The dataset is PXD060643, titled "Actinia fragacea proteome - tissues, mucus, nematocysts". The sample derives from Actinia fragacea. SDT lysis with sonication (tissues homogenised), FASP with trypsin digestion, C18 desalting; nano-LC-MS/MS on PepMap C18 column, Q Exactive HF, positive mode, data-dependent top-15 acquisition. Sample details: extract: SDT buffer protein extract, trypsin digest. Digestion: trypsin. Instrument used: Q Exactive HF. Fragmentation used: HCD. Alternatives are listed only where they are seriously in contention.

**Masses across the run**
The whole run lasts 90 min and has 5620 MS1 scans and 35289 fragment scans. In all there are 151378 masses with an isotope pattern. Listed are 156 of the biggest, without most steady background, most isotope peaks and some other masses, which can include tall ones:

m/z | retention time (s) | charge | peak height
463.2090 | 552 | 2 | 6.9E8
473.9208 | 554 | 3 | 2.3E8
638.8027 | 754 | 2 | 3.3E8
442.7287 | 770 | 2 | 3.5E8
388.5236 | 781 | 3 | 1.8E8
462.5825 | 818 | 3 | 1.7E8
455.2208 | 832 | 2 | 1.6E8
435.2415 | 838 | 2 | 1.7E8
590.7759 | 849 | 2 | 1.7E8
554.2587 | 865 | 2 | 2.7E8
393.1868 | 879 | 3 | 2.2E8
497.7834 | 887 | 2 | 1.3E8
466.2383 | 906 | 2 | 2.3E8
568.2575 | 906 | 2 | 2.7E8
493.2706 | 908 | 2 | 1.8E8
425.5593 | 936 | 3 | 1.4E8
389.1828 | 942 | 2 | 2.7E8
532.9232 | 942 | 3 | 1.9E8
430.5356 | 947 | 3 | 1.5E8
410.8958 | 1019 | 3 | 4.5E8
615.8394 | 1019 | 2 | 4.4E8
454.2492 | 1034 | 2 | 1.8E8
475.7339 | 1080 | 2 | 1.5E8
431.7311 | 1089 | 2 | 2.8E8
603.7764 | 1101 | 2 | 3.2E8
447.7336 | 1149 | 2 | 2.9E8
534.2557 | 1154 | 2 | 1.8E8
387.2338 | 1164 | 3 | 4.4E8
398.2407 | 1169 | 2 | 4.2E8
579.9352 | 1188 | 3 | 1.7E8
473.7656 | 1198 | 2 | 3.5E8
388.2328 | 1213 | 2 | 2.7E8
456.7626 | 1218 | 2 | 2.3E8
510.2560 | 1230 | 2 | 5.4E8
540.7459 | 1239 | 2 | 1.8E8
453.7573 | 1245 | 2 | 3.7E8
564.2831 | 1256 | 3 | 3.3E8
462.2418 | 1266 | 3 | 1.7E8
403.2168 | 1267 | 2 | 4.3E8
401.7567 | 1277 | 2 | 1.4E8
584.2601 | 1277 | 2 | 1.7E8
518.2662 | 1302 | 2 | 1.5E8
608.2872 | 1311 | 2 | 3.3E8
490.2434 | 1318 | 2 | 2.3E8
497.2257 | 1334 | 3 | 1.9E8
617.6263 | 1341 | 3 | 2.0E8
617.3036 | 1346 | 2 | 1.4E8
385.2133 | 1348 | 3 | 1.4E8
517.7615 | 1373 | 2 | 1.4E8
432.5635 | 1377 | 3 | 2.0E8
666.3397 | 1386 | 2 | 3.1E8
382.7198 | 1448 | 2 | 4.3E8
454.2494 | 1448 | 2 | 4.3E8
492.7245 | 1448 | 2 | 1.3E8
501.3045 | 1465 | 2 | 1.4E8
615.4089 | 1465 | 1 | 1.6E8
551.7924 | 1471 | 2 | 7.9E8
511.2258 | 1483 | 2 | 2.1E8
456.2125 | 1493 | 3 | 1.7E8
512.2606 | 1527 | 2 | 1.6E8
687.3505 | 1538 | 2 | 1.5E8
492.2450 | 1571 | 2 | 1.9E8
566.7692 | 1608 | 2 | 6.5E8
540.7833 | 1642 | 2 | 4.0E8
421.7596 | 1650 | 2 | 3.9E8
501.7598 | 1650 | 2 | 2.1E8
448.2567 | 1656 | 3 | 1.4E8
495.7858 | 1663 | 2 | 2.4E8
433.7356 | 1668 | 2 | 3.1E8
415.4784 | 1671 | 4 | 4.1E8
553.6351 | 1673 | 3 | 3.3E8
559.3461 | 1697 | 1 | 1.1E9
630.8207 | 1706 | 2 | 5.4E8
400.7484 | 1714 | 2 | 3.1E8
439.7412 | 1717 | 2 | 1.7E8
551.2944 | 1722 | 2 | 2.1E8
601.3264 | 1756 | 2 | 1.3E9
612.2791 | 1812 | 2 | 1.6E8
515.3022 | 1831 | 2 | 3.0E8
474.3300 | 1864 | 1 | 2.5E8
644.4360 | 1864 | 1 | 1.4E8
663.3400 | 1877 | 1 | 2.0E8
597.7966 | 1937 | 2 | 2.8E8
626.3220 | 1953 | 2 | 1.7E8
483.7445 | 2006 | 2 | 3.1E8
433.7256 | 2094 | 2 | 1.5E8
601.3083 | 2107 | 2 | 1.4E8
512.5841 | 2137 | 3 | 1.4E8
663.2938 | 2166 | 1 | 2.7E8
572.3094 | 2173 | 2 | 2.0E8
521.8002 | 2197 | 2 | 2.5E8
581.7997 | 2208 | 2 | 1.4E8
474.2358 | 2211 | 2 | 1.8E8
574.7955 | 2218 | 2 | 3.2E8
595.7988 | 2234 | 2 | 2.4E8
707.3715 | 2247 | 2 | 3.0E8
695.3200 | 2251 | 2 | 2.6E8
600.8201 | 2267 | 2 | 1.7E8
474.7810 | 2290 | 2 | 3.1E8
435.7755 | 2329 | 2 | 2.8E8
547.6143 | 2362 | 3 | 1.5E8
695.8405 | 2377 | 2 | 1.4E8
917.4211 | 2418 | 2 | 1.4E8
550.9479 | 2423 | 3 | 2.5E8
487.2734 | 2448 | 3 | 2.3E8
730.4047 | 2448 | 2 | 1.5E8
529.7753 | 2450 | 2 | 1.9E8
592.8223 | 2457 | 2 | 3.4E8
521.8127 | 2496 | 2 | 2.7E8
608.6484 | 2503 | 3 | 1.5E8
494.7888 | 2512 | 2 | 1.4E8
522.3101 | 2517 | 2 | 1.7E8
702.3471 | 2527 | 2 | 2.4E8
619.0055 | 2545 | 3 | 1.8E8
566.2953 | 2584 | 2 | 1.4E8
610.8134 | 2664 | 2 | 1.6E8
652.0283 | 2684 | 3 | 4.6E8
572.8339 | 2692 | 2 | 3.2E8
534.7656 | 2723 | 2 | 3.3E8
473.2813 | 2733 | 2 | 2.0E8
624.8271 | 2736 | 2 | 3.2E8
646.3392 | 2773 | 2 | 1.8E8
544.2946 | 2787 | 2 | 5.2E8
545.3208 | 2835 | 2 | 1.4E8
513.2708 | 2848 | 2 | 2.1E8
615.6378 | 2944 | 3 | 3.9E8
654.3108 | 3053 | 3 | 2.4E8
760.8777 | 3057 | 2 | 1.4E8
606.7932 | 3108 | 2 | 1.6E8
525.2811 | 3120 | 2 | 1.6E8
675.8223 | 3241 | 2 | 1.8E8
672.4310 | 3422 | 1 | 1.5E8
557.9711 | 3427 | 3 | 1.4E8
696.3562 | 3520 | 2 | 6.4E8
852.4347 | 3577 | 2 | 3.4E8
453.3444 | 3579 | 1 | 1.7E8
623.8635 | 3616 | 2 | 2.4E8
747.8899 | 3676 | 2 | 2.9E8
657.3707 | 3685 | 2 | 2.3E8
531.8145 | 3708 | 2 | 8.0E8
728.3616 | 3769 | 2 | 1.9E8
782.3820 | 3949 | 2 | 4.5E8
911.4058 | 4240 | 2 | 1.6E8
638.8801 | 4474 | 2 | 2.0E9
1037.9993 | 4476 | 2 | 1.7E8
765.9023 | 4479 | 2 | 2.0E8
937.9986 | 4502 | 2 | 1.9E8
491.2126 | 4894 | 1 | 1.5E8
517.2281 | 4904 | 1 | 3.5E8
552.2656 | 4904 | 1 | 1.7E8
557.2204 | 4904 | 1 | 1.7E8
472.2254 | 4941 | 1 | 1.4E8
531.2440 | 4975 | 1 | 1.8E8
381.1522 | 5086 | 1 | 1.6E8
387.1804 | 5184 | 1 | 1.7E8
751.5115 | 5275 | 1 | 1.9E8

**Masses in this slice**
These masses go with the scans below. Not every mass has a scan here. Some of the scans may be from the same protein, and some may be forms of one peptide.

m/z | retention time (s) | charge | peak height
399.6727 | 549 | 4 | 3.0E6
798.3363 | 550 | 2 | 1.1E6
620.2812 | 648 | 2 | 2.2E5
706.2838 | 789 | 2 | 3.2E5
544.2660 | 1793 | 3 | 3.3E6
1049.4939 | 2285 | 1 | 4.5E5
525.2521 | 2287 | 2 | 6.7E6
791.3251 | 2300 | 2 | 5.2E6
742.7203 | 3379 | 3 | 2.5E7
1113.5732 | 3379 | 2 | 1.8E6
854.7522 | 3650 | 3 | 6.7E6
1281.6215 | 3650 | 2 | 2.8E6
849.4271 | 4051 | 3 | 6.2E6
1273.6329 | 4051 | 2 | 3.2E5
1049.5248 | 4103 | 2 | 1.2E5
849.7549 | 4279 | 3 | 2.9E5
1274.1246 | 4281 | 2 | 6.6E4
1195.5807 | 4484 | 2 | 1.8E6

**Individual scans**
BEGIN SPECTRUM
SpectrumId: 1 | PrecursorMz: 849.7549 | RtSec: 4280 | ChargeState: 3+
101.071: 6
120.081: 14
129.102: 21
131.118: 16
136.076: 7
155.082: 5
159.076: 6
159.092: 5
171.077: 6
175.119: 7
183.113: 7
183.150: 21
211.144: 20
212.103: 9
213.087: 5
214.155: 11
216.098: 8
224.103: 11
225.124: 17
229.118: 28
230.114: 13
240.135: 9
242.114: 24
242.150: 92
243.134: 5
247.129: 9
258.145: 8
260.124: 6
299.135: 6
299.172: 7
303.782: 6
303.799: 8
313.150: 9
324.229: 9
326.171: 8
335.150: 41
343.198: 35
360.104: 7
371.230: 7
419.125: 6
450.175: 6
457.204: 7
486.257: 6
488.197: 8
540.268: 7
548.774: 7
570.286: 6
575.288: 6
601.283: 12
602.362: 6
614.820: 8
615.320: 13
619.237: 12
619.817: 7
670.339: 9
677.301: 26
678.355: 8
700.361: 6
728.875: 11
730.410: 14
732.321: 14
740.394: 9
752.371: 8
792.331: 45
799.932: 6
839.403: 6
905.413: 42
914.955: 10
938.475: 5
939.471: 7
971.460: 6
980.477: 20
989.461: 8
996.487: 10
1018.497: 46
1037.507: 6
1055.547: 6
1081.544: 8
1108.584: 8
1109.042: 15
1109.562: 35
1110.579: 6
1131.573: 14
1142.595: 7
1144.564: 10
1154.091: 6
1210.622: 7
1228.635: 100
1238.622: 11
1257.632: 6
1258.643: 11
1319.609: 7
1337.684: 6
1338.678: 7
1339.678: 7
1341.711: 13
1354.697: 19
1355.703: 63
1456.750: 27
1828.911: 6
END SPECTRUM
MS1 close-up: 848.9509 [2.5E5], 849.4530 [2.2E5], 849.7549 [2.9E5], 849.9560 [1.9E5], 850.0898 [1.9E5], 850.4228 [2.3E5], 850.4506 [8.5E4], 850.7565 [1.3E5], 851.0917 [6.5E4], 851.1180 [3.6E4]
Interpreted peaks: 159.076 is b2 | 175.119 is y1 | 212.103 is internal-TAG-18 | 216.098 is internal-AGS | 230.114 is internal-TAG | 240.135 is internal-GSL-18 | 242.114 is b3-18 | 258.145 is internal-GSL | 260.124 is b3 | 313.150 is b4-18 | 324.229 is internal-LPI | 335.150 is y2 | 360.104 is internal-N[+0.9840]DE | 371.230 is internal-EKL | 450.175 is y3 | 457.204 is b6-18 | 486.257 is internal-DEKL | 488.197 is internal-N[+0.9840]DEK | 570.286 is b7-18 | 614.820 is y10^2 | 677.301 is y5 | 792.331 is y6 | 799.932 is y13^2 | 905.413 is y7 | 914.955 is y15^2 | 980.477 is y16^2 | 1018.497 is y8 | 1109.042 is y19^2 | 1131.573 is y9 | 1144.564 is y20^2 | 1210.622 is y10-18 | 1228.635 is y10 | 1319.609 is b13 | 1341.711 is y11 | 1828.911 is y15
Possible identities:
* ASTAGSLMN[+0.9840]DEKLPILIDNLDC[+57.0215]R (confidence 0.95)
Protein: Deleted in malignant brain tumors 1 protein-like (LOC116301324, A0A6P8IHA4, Actinia tenebrosa)

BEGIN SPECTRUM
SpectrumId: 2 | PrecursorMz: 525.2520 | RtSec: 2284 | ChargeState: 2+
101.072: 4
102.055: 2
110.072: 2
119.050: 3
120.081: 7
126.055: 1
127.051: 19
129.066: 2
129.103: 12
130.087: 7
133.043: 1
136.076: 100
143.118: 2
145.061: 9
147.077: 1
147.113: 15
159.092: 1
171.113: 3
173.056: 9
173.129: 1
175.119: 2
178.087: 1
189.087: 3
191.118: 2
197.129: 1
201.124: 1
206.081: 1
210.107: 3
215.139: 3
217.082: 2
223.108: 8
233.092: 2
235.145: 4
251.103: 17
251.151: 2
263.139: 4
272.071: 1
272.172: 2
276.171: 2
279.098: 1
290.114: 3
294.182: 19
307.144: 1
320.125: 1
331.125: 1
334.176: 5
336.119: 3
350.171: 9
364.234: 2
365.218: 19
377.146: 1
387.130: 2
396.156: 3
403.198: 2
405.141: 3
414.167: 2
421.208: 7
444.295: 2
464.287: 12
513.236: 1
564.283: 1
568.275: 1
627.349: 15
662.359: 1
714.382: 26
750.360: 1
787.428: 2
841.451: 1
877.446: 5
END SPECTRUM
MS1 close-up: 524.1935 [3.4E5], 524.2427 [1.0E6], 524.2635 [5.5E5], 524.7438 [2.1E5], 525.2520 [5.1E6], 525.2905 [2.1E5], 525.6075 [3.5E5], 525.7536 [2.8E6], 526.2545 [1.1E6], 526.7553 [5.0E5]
Interpreted peaks: 120.081 is Imm-F | 129.103 is y1-18 | 130.087 is y1-17 | 136.076 is Imm-Y | 143.118 is internal-VA-28 | 145.061 is a2 | 147.113 is y1 | 171.113 is internal-VA | 173.056 is b2 | 223.108 is internal-YS-28 | 233.092 is internal-YS-18 | 235.145 is internal-YV-28 | 251.103 is internal-YS | 263.139 is internal-YV | 276.171 is y2-18 | 279.098 is internal-DY | 294.182 is y2 | 334.176 is internal-YVA | 336.119 is b3 | 350.171 is internal-SYV | 365.218 is y3 | 396.156 is internal-YSY-18 | 405.141 is b4-18 | 414.167 is internal-YSY | 421.208 is internal-SYVA | 464.287 is y4 | 513.236 is internal-YSYV | 627.349 is y5 | 714.382 is y6 | 877.446 is y7
Possible identities:
* GDYSYVAFK (confidence 0.99)
Protein: Deleted in malignant brain tumors 1 protein-like (LOC116301324, A0A6P8IHA4, Actinia tenebrosa)

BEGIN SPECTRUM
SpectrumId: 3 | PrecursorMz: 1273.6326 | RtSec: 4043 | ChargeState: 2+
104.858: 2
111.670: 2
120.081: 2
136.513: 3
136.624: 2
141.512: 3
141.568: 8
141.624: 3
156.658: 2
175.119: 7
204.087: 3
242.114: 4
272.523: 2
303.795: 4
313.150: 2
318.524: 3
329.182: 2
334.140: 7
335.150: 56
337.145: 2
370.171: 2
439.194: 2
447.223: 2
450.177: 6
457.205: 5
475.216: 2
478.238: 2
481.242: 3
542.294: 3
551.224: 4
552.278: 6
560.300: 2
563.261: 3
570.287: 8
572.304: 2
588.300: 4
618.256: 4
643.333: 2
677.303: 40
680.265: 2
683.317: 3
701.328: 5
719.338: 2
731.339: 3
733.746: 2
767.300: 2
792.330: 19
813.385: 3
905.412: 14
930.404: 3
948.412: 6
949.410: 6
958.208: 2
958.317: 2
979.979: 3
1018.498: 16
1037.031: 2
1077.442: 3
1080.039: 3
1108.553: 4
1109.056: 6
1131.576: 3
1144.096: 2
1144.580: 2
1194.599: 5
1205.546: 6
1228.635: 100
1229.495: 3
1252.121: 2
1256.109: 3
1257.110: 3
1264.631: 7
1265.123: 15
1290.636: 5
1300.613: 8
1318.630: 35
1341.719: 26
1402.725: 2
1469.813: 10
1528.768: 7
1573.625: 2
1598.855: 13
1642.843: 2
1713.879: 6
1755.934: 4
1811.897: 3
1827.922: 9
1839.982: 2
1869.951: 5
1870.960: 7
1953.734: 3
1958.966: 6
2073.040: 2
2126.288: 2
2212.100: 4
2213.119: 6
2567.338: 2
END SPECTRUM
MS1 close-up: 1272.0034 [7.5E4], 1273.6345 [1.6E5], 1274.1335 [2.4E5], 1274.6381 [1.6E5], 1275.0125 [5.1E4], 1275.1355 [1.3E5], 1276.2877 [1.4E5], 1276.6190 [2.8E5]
Compared with scan 1, this peptide measures about 0.99 Da lighter. The peaks in common include that scan's y3, y5, y6, y7, y8, y9, y10 and y11. Shifted by that mass, divided by the ion's charge: that scan's b13 to 1318.630, y15 to 1827.922, y16^2 to 979.979, y19^2 to 1108.553.
Interpreted peaks: 175.119 is y1 | 242.114 is b3-18 | 313.150 is b4-18 | 329.182 is internal-AGSL | 335.150 is y2 | 370.171 is b5-18 | 447.223 is a6 | 450.177 is y3 | 457.205 is b6-18 | 475.216 is b6 | 560.300 is a7 | 563.261 is y4 | 570.287 is b7-18 | 588.300 is b7 | 677.303 is y5 | 701.328 is b8-18 | 719.338 is b8 | 792.330 is y6 | 905.412 is y7 | 930.404 is b10-18 | 948.412 is b10 | 949.410 is b10 isotope | 979.979 is y16^2 | 1018.498 is y8 | 1077.442 is b11 | 1080.039 is y18^2 | 1108.553 is y19^2 | 1109.056 is y19^2 isotope | 1131.576 is y9 | 1194.599 is y21^2 | 1205.546 is b12 | 1228.635 is y10 | 1264.631 is prec-18^2 | 1265.123 is prec-17^2 | 1290.636 is a13 | 1300.613 is b13-18 | 1318.630 is b13 | 1341.719 is y11 | 1469.813 is y12 | 1528.768 is b15 | 1598.855 is y13 | 1713.879 is y14 | 1827.922 is y15 | 1869.951 is b18 | 1870.960 is b18 isotope | 1958.966 is y16 | 2212.100 is b21 | 2213.119 is b21 isotope
Possible identities:
* ASTAGSLMNDEKLPILIDNLDC[+57.0215]R (confidence 0.99)
Protein: Deleted in malignant brain tumors 1 protein-like (LOC116301324, A0A6P8IHA4, Actinia tenebrosa)

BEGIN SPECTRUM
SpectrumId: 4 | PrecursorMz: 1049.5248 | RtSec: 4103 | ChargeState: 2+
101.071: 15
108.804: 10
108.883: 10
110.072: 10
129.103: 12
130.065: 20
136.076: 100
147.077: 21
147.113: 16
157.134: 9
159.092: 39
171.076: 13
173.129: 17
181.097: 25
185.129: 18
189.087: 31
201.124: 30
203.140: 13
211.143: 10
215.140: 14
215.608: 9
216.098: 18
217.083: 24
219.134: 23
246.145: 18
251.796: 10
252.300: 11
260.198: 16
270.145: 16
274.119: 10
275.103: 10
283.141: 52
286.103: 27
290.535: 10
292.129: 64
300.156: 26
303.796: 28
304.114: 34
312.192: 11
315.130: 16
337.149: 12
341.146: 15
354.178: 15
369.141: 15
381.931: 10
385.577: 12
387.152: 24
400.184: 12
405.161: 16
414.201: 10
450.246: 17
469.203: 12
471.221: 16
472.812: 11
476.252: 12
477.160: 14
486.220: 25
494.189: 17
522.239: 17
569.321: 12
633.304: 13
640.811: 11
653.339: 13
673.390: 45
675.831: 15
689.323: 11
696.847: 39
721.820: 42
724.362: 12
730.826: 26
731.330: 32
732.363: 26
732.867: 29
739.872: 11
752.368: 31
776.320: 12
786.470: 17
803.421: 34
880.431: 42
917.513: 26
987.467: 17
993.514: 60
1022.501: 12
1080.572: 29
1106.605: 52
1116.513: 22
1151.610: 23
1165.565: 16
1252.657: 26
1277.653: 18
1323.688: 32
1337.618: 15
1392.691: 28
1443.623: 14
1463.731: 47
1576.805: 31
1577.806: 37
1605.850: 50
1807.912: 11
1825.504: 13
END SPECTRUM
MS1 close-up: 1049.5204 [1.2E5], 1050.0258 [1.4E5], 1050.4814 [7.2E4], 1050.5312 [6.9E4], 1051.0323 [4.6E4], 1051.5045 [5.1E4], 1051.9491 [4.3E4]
Interpreted peaks: 101.071 is Imm-Q | 110.072 is Imm-H | 157.134 is a2 | 185.129 is b2 | 201.124 is y2-18 | 219.134 is y2 | 286.103 is internal-TDS-18 | 300.156 is b3 | 304.114 is internal-TDS | 400.184 is internal-LGND | 405.161 is internal-TDST | 414.201 is internal-NDAI | 522.239 is y5 | 696.847 is b13^2 | 732.363 is b14^2 | 732.867 is b14^2 isotope | 752.368 is b7 | 880.431 is b8 | 993.514 is b9 | 1106.605 is b10 | 1277.653 is b12 | 1392.691 is b13 | 1463.731 is b14 | 1576.805 is b15 | 1577.806 is b15 isotope
Possible identities:
* IADAPHFQILGNDAITDSTV (confidence 0.99)
Protein: Deleted in malignant brain tumors 1 protein-like (LOC116301324, A0A6P8IHA4, Actinia tenebrosa)

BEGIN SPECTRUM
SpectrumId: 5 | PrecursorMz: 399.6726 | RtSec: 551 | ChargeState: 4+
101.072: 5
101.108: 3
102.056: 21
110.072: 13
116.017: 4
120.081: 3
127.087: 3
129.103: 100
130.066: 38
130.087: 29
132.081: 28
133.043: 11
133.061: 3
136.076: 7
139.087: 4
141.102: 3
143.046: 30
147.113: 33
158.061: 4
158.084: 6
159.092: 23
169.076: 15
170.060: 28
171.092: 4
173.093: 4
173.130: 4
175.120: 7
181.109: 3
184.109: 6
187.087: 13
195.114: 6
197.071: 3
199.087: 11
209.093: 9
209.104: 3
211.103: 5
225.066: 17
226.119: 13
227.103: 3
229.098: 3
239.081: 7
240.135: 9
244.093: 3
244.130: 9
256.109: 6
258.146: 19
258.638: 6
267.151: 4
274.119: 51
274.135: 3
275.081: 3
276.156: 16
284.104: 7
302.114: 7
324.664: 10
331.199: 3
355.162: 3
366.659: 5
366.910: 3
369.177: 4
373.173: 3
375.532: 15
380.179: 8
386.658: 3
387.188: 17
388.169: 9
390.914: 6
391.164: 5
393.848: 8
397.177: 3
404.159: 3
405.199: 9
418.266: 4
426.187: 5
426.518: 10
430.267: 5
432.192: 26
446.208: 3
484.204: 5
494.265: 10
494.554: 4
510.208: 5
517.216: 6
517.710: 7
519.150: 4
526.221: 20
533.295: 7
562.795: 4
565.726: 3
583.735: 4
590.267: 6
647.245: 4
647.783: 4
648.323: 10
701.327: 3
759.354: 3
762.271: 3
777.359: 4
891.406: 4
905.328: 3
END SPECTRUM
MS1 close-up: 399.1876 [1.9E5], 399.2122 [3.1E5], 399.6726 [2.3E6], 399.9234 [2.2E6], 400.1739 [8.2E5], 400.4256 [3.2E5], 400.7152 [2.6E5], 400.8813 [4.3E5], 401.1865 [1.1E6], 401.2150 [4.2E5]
Interpreted peaks: none made
Possible identities: no confident match

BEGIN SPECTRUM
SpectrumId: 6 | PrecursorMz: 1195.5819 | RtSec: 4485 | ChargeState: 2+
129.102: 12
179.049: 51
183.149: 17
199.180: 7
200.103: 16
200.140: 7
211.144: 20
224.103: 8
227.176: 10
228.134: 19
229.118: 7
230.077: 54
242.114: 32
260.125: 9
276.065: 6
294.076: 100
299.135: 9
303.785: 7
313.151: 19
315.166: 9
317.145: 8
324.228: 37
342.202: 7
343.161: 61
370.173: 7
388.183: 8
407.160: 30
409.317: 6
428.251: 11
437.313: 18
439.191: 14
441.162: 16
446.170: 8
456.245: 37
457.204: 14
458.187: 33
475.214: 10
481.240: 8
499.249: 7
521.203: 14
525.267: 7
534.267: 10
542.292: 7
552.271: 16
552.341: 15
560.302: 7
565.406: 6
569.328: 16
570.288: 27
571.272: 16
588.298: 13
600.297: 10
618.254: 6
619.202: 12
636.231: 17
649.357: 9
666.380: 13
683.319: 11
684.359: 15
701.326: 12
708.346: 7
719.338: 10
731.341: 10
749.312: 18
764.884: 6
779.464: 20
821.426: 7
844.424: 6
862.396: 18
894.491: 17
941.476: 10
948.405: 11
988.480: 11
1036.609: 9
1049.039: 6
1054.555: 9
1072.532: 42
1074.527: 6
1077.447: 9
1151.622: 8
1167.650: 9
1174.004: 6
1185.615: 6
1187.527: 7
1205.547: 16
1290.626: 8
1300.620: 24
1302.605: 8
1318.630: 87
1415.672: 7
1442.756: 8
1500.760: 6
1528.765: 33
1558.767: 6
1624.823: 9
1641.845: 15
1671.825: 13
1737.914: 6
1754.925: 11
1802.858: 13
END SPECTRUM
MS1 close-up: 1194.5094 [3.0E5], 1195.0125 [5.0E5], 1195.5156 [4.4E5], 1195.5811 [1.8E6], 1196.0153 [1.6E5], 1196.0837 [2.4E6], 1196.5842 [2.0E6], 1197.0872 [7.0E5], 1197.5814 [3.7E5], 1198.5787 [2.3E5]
Relative to scan 3, this peptide measures about 156.10 Da lighter. The peaks in common include that scan's b6, b7, b8, b10, b11, b12, b13 and b15. Moved by the same mass: that scan's y2 to 179.049 (y1 here), y3 to 294.076 (y2 here), y4 to 407.160 (y3 here), y5 to 521.203 (y4 here), y6 to 636.231 (y5 here).
Interpreted peaks: 179.049 is y1 | 183.149 is internal-LP-28 | 199.180 is internal-IL-28 | 200.140 is internal-NL-28 | 211.144 is internal-LP | 227.176 is internal-IL | 228.134 is internal-NL | 229.118 is internal-ID | 230.077 is internal-ND | 242.114 is b3-18 | 260.125 is b3 | 276.065 is y2-18 | 294.076 is y2 | 313.151 is b4-18 | 317.145 is internal-STAG | 324.228 is internal-LPI | 342.202 is internal-LID | 343.161 is internal-IDN | 370.173 is b5-18 | 388.183 is b5 | 407.160 is y3 | 437.313 is internal-LPIL | 456.245 is internal-LIDN | 457.204 is b6-18 | 458.187 is internal-DNLD | 475.214 is b6 | 521.203 is y4 | 552.341 is internal-PILID | 560.302 is a7 | 570.288 is b7-18 | 588.298 is b7 | 619.202 is y5-17 | 636.231 is y5 | 666.380 is internal-PILIDN | 701.326 is b8-18 | 708.346 is b14^2 | 719.338 is b8 | 749.312 is y6 | 764.884 is b15^2 | 821.426 is b16^2 | 862.396 is y7 | 948.405 is b10 | 1049.039 is b20^2 | 1072.532 is y9 | 1077.447 is b11 | 1185.615 is y10 | 1187.527 is b12-18 | 1205.547 is b12 | 1290.626 is a13 | 1300.620 is b13-18 | 1318.630 is b13 | 1415.672 is b14 | 1442.756 is y12 | 1528.765 is b15 | 1624.823 is b16-17 | 1641.845 is b16 | 1671.825 is y14 | 1737.914 is b17-17 | 1754.925 is b17 | 1802.858 is y15
Possible identities:
* ASTAGSLMNDEKLPILIDNLDC[+57.0215] (confidence 0.99)
Protein: Deleted in malignant brain tumors 1 protein-like (LOC116301324, A0A6P8IHA4, Actinia tenebrosa)

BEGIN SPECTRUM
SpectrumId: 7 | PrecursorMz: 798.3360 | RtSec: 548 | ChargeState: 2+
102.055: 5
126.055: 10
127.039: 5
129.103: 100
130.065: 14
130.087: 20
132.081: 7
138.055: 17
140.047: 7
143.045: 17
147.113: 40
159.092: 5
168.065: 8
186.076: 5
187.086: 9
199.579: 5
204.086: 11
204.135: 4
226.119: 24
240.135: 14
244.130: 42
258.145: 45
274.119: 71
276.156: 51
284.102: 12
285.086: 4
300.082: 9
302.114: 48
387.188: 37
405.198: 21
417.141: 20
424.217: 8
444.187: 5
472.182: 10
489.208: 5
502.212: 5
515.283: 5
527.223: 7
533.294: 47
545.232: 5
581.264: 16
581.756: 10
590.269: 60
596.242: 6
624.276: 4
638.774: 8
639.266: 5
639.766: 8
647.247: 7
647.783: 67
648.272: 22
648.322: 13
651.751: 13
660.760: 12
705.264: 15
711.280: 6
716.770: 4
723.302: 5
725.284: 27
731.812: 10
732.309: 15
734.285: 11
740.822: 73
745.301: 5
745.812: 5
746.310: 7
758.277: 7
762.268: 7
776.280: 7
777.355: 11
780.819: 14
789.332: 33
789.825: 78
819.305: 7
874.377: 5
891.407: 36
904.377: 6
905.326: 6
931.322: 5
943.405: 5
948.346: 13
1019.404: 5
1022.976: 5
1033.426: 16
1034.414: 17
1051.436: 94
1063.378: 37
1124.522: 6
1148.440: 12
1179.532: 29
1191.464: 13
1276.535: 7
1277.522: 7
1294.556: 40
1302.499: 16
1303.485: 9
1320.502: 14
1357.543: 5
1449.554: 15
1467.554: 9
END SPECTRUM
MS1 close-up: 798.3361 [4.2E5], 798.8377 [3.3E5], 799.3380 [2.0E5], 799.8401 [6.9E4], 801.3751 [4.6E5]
Interpreted peaks: none made
Possible identities: unidentified

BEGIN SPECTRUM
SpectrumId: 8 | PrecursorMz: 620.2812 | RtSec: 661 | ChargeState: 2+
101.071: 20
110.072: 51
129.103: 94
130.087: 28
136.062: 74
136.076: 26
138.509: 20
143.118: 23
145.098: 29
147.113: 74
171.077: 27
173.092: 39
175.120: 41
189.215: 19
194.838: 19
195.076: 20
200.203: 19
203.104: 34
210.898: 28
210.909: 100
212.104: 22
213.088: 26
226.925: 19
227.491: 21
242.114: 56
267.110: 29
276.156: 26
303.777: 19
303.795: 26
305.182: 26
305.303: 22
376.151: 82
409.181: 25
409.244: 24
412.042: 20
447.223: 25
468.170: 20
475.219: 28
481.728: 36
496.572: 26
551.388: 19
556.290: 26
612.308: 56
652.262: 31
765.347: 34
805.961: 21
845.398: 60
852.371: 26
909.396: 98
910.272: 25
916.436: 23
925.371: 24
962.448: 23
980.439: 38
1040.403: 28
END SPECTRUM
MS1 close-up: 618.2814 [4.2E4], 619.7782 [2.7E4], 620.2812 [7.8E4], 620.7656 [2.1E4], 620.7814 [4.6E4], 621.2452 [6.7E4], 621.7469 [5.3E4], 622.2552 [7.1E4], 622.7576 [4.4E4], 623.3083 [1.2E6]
Interpreted peaks: 129.103 is y1-18 | 130.087 is y1-17 | 147.113 is y1 | 242.114 is b3-18 | 276.156 is y2 | 447.223 is a6 | 475.219 is b6 | 652.262 is y5 | 765.347 is y6 | 845.398 is y8-64 | 852.371 is y7 | 909.396 is y8 | 916.436 is y9-64 | 980.439 is y9
Possible identities:
* ASTAGSLM[+15.9949]NDEK (confidence 0.99)
Protein: Deleted in malignant brain tumors 1 protein-like (LOC116301324, A0A6P8IHA4, Actinia tenebrosa)

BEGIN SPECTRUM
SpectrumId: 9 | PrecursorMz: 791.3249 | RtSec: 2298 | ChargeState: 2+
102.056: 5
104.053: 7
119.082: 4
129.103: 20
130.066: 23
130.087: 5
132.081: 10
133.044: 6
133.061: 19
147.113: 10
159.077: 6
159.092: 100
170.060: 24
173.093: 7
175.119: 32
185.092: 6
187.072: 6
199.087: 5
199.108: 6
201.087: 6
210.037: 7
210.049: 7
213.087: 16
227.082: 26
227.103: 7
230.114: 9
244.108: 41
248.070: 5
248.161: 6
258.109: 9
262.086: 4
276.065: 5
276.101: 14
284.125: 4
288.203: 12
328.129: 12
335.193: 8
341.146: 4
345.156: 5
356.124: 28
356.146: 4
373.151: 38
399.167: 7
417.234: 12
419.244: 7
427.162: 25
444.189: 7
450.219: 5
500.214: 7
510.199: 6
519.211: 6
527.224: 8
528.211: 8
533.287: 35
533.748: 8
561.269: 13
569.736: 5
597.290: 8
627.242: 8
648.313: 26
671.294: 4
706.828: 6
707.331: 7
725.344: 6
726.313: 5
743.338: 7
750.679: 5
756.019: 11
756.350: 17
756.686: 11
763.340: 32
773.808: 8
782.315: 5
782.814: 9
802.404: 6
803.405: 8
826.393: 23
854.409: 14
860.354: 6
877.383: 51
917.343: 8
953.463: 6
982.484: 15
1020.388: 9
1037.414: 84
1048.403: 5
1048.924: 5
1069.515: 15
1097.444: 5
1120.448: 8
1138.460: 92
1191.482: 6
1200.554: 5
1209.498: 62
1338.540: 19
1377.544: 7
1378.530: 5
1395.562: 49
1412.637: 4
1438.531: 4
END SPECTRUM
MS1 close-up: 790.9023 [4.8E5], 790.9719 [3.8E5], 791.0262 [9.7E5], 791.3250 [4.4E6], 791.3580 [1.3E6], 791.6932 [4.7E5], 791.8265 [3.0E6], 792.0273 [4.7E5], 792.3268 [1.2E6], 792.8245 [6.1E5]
Interpreted peaks: 102.056 is Imm-E | 104.053 is Imm-M | 133.044 is Imm-C(cam) | 159.077 is internal-GE-28 | 159.092 is Imm-W | 173.093 is internal-AT | 175.119 is y1 | 187.072 is internal-GE | 201.087 is internal-EA | 244.108 is b2 | 258.109 is internal-GEA | 262.086 is internal-TC[+57.0215] | 288.203 is y2 | 345.156 is a3 | 373.151 is b3 | 419.244 is y3 | 444.189 is b4 | 519.211 is y8^2 | 527.224 is b5-18 | 533.287 is y4 | 569.736 is y9^2 | 648.313 is y5 | 763.340 is y6 | 782.315 is prec-18^2 | 782.814 is prec-17^2 | 860.354 is y7-17 | 877.383 is y7 | 1020.388 is y8-17 | 1037.414 is y8 | 1120.448 is y9-18 | 1138.460 is y9 | 1191.482 is y10-18 | 1209.498 is y10 | 1338.540 is y11 | 1377.544 is y12-18 | 1378.530 is y12-17 | 1395.562 is y12
Possible identities:
* WGEATC[+57.0215]NDDNMLR (confidence 0.99)
Protein: Deleted in malignant brain tumors 1 protein-like (LOC116301324, A0A6P8IHA4, Actinia tenebrosa)

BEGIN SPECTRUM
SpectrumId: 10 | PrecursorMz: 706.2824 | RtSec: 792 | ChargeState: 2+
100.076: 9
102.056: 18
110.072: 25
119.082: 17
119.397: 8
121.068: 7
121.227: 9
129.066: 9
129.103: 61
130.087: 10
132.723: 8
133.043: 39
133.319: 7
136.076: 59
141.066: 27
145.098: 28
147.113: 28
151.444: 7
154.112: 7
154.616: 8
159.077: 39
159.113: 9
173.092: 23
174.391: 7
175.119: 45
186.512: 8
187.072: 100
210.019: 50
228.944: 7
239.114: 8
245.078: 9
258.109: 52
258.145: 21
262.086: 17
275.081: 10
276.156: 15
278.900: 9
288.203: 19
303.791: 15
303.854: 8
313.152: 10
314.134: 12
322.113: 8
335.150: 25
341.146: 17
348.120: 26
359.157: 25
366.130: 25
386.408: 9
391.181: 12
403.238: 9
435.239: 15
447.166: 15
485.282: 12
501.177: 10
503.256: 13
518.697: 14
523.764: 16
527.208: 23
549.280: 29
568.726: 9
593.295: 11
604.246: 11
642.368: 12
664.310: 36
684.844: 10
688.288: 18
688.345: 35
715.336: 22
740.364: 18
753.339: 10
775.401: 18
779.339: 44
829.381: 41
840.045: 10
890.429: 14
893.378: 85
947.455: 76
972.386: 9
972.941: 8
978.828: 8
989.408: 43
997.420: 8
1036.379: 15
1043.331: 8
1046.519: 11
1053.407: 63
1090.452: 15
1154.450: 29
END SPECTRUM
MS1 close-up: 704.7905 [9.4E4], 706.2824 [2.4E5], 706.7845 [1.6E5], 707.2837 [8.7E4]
Interpreted peaks: 102.056 is Imm-E | 133.043 is Imm-C(cam) | 159.077 is a2 | 175.119 is y1 | 187.072 is b2 | 258.109 is b3 | 288.203 is y2 | 341.146 is b4-18 | 359.157 is b4 | 435.239 is y3 | 447.166 is internal-ATC[+57.0215]N | 485.282 is y4-64 | 501.177 is b5-18 | 518.697 is y8-17^2 | 527.208 is y8^2 | 549.280 is y4 | 568.726 is y9-18^2 | 604.246 is y10-18^2 | 664.310 is y5 | 715.336 is y6-64 | 779.339 is y6 | 829.381 is y7-64 | 893.378 is y7 | 989.408 is y8-64 | 1036.379 is y8-17 | 1053.407 is y8 | 1090.452 is y9-64 | 1154.450 is y9
Possible identities:
* GEATC[+57.0215]NDDNM[+15.9949]LR (confidence 0.99)
Protein: Deleted in malignant brain tumors 1 protein-like (LOC116301324, A0A6P8IHA4, Actinia tenebrosa)

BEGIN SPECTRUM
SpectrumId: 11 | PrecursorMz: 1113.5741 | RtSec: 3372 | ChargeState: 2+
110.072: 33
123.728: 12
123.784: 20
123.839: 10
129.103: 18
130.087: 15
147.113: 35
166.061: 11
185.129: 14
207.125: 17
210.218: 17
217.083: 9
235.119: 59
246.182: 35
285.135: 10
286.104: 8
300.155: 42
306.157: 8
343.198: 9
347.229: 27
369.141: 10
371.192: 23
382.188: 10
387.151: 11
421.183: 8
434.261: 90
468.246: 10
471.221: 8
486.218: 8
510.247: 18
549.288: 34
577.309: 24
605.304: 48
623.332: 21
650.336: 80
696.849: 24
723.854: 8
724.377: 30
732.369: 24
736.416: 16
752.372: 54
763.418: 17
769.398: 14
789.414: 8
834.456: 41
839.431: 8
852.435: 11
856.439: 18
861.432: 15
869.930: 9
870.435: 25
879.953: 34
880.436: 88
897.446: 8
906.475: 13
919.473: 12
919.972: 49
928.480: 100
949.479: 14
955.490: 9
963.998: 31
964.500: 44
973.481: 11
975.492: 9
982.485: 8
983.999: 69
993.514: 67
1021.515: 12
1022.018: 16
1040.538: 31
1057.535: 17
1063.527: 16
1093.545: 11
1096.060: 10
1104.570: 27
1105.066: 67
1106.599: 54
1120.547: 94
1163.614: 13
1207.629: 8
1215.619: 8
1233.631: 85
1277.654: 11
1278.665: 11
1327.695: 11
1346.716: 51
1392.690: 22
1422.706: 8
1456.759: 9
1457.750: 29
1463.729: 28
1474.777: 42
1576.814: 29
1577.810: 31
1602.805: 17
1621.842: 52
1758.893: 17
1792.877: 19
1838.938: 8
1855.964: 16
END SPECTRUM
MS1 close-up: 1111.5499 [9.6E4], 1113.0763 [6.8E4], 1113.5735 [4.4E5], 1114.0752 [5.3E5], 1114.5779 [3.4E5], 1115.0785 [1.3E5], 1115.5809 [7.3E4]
Compared with scan 4, the neutral mass is about 128.10 Da heavier. The peaks in common include scan 4's b9, b10, b12, b13, b13^2, b14, b14^2 and b15. Shifted by that mass: that scan's y2 to 347.229 (y3 here), y5 to 650.336 (y6 here).
Interpreted peaks: 110.072 is Imm-H | 129.103 is y1-18 | 130.087 is y1-17 | 147.113 is y1 | 185.129 is b2 | 207.125 is internal-PH-28 | 217.083 is internal-TD | 235.119 is internal-PH | 246.182 is y2 | 285.135 is internal-HF | 300.155 is b3 | 306.157 is internal-APH | 343.198 is a4 | 347.229 is y3 | 371.192 is b4 | 382.188 is internal-PHF | 421.183 is internal-DAPH | 434.261 is y4 | 468.246 is b5 | 510.247 is internal-PHFQ | 549.288 is y5 | 577.309 is a6 | 605.304 is b6 | 623.332 is internal-PHFQI | 650.336 is y6 | 696.849 is b13^2 | 723.854 is b14-17^2 | 724.377 is a7 | 732.369 is b14^2 | 736.416 is internal-PHFQIL | 752.372 is b7 | 763.418 is y7 | 834.456 is y8 | 839.431 is b16^2 | 852.435 is a8 | 879.953 is y16^2 | 880.436 is b8 | 919.473 is y17-18^2 | 919.972 is y17-17^2 | 928.480 is y17^2 | 949.479 is y9 | 955.490 is y18-17^2 | 963.998 is y18^2 | 964.500 is y18^2 isotope | 993.514 is b9 | 1021.515 is y19^2 | 1022.018 is y19^2 isotope | 1063.527 is y10 | 1104.570 is prec-18^2 | 1105.066 is prec-17^2 | 1106.599 is b10 | 1120.547 is y11 | 1163.614 is b11 | 1215.619 is y12-18 | 1233.631 is y12 | 1277.654 is b12 | 1278.665 is b12 isotope | 1346.716 is y13 | 1392.690 is b13 | 1456.759 is y14-18 | 1457.750 is y14-17 | 1463.729 is b14 | 1474.777 is y14 | 1576.814 is b15 | 1577.810 is b15 isotope | 1621.842 is y15 | 1758.893 is y16 | 1792.877 is b17 | 1838.938 is y17-17 | 1855.964 is y17
Possible identities:
* IADAPHFQILGNDAITDSTVK (confidence 0.99)
Protein: Deleted in malignant brain tumors 1 protein-like (LOC116301324, A0A6P8IHA4, Actinia tenebrosa)

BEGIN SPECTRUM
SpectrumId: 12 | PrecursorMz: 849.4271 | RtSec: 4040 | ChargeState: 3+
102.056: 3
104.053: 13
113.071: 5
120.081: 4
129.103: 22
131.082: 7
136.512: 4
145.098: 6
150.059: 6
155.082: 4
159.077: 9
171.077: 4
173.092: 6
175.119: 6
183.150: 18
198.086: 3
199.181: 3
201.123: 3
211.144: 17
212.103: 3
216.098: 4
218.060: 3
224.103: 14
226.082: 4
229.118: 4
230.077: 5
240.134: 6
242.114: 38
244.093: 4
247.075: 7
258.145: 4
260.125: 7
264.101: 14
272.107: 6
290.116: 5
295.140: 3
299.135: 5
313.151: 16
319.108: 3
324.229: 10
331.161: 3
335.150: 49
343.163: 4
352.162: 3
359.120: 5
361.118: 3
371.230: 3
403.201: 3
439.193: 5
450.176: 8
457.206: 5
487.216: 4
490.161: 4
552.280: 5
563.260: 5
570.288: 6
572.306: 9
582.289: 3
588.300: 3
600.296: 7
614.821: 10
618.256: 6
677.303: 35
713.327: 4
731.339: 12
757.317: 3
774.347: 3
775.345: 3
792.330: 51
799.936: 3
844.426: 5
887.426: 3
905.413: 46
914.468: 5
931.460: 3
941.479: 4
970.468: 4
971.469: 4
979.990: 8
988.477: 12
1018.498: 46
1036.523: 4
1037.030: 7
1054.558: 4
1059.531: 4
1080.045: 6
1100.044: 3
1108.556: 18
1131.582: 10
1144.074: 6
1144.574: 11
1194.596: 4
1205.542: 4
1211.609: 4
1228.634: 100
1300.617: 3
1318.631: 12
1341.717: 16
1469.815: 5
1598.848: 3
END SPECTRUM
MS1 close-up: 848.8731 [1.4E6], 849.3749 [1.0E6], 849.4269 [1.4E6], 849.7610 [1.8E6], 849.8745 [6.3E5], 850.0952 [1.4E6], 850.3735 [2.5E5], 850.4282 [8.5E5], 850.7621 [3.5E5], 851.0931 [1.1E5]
The same neutral mass as scan 3, in a different charge state and at about the same time. Shared peaks include scan 3's y10, y11, y12, y13, y16^2, y18^2, y19^2 and y21^2.
Interpreted peaks: 102.056 is Imm-E | 104.053 is Imm-M | 131.082 is a2 | 145.098 is internal-TA-28 | 155.082 is internal-TA-18 | 159.077 is b2 | 173.092 is internal-TA | 175.119 is y1 | 183.150 is internal-LP-28 | 198.086 is internal-AGS-18 | 201.123 is internal-SL | 211.144 is internal-LP | 216.098 is internal-AGS | 229.118 is internal-ID | 230.077 is internal-ND | 240.134 is internal-EK-18 | 242.114 is b3-18 | 258.145 is internal-EK | 260.125 is b3 | 313.151 is b4-18 | 324.229 is internal-LPI | 331.161 is b4 | 335.150 is y2 | 343.163 is internal-IDN | 359.120 is internal-NDE | 361.118 is internal-MND | 371.230 is internal-EKL | 450.176 is y3 | 457.206 is b6-18 | 487.216 is internal-NDEK | 490.161 is internal-MNDE | 563.260 is y4 | 570.288 is b7-18 | 588.300 is b7 | 614.821 is y10^2 | 677.303 is y5 | 792.330 is y6 | 799.936 is y13^2 | 905.413 is y7 | 914.468 is y15^2 | 971.469 is y16-17^2 | 979.990 is y16^2 | 1018.498 is y8 | 1036.523 is y17^2 | 1037.030 is y17^2 isotope | 1080.045 is y18^2 | 1100.044 is y19-17^2 | 1108.556 is y19^2 | 1131.582 is y9 | 1144.074 is y20^2 | 1144.574 is y20^2 isotope | 1194.596 is y21^2 | 1205.542 is b12 | 1211.609 is y10-17 | 1228.634 is y10 | 1300.617 is b13-18 | 1318.631 is b13 | 1341.717 is y11 | 1469.815 is y12 | 1598.848 is y13
Possible identities:
* ASTAGSLMNDEKLPILIDNLDC[+57.0215]R (confidence 0.99)
Protein: Deleted in malignant brain tumors 1 protein-like (LOC116301324, A0A6P8IHA4, Actinia tenebrosa)

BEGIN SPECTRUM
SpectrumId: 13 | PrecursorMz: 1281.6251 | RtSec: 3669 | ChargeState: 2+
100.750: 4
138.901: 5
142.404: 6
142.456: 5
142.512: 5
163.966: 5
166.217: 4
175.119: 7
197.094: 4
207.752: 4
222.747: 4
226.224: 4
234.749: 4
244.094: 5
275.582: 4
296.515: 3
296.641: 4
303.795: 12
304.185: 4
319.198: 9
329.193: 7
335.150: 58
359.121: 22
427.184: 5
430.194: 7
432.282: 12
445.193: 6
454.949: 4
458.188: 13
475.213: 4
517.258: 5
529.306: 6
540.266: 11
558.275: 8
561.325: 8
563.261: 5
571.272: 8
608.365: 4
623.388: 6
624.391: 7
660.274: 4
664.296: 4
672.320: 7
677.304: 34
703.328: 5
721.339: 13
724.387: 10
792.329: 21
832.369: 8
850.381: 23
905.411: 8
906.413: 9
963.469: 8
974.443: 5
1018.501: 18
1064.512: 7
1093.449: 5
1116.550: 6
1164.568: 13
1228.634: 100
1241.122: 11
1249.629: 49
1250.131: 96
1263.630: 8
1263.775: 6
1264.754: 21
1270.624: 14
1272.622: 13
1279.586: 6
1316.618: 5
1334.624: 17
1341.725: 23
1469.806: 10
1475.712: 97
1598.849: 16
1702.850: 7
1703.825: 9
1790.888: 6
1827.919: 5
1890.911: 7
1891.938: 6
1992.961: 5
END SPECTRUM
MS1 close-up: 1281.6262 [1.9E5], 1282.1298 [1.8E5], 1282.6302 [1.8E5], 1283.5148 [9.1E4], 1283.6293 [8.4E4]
Against scan 12, this peptide measures about 15.98 Da heavier. The peaks in common include scan 12's y5, y6, y7, y8, y10, y11, y12 and y13. Shifted by that mass, divided by the ion's charge: scan 12's b13 to 1334.624, y19^2 to 1116.550.
Interpreted peaks: 175.119 is y1 | 335.150 is y2 | 359.121 is internal-NDE | 458.188 is internal-DNLD | 475.213 is b6 | 563.261 is y4 | 660.274 is y5-17 | 677.304 is y5 | 792.329 is y6 | 905.411 is y7 | 906.413 is y7 isotope | 1018.501 is y8 | 1093.449 is b11 | 1116.550 is y19^2 | 1228.634 is y10 | 1249.629 is prec-64^2 | 1250.131 is prec-64^2 isotope | 1270.624 is b13-64 | 1272.622 is prec-18^2 | 1316.618 is b13-18 | 1334.624 is b13 | 1341.725 is y11 | 1469.806 is y12 | 1598.849 is y13 | 1827.919 is y15
Possible identities:
* ASTAGSLM[+15.9949]NDEKLPILIDNLDC[+57.0215]R (confidence 0.90)
Protein: Deleted in malignant brain tumors 1 protein-like (LOC116301324, A0A6P8IHA4, Actinia tenebrosa)

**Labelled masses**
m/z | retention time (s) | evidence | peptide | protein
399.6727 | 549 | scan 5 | unassigned | -
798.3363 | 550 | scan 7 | unassigned | -
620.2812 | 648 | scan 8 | ASTAGSLM[+15.9949]NDEK | Deleted in malignant brain tumors 1 protein-like (A0A6P8IHA4)
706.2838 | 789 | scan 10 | GEATC[+57.0215]NDDNM[+15.9949]LR | Deleted in malignant brain tumors 1 protein-like (A0A6P8IHA4)
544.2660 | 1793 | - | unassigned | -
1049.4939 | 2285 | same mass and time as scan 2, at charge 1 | GDYSYVAFK | Deleted in malignant brain tumors 1 protein-like (A0A6P8IHA4)
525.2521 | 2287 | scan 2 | GDYSYVAFK | Deleted in malignant brain tumors 1 protein-like (A0A6P8IHA4)
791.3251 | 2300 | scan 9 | WGEATC[+57.0215]NDDNMLR | Deleted in malignant brain tumors 1 protein-like (A0A6P8IHA4)
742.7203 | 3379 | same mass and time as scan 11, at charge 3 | IADAPHFQILGNDAITDSTVK | Deleted in malignant brain tumors 1 protein-like (A0A6P8IHA4)
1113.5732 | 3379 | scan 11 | IADAPHFQILGNDAITDSTVK | Deleted in malignant brain tumors 1 protein-like (A0A6P8IHA4)
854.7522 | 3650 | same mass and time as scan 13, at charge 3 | ASTAGSLM[+15.9949]NDEKLPILIDNLDC[+57.0215]R | Deleted in malignant brain tumors 1 protein-like (A0A6P8IHA4)
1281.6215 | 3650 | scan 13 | ASTAGSLM[+15.9949]NDEKLPILIDNLDC[+57.0215]R | Deleted in malignant brain tumors 1 protein-like (A0A6P8IHA4)
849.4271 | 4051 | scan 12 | ASTAGSLMNDEKLPILIDNLDC[+57.0215]R | Deleted in malignant brain tumors 1 protein-like (A0A6P8IHA4)
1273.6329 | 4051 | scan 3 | ASTAGSLMNDEKLPILIDNLDC[+57.0215]R | Deleted in malignant brain tumors 1 protein-like (A0A6P8IHA4)
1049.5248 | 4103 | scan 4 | IADAPHFQILGNDAITDSTV | Deleted in malignant brain tumors 1 protein-like (A0A6P8IHA4)
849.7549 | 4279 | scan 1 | ASTAGSLMN[+0.9840]DEKLPILIDNLDC[+57.0215]R | Deleted in malignant brain tumors 1 protein-like (A0A6P8IHA4)
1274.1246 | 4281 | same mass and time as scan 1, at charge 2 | ASTAGSLMN[+0.9840]DEKLPILIDNLDC[+57.0215]R | Deleted in malignant brain tumors 1 protein-like (A0A6P8IHA4)
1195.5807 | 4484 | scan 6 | ASTAGSLMNDEKLPILIDNLDC[+57.0215] | Deleted in malignant brain tumors 1 protein-like (A0A6P8IHA4)

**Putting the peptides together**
- Scans 1, 2, 3, 4, 6, 8, 9, 10, 11, 12 and 13: 8 peptides of Deleted in malignant brain tumors 1 protein-like (LOC116301324, A0A6P8IHA4, Actinia tenebrosa). These scans cover residues 848-870, 1096-1108, 1113-1133 and 1249-1257 of its 1386 residues.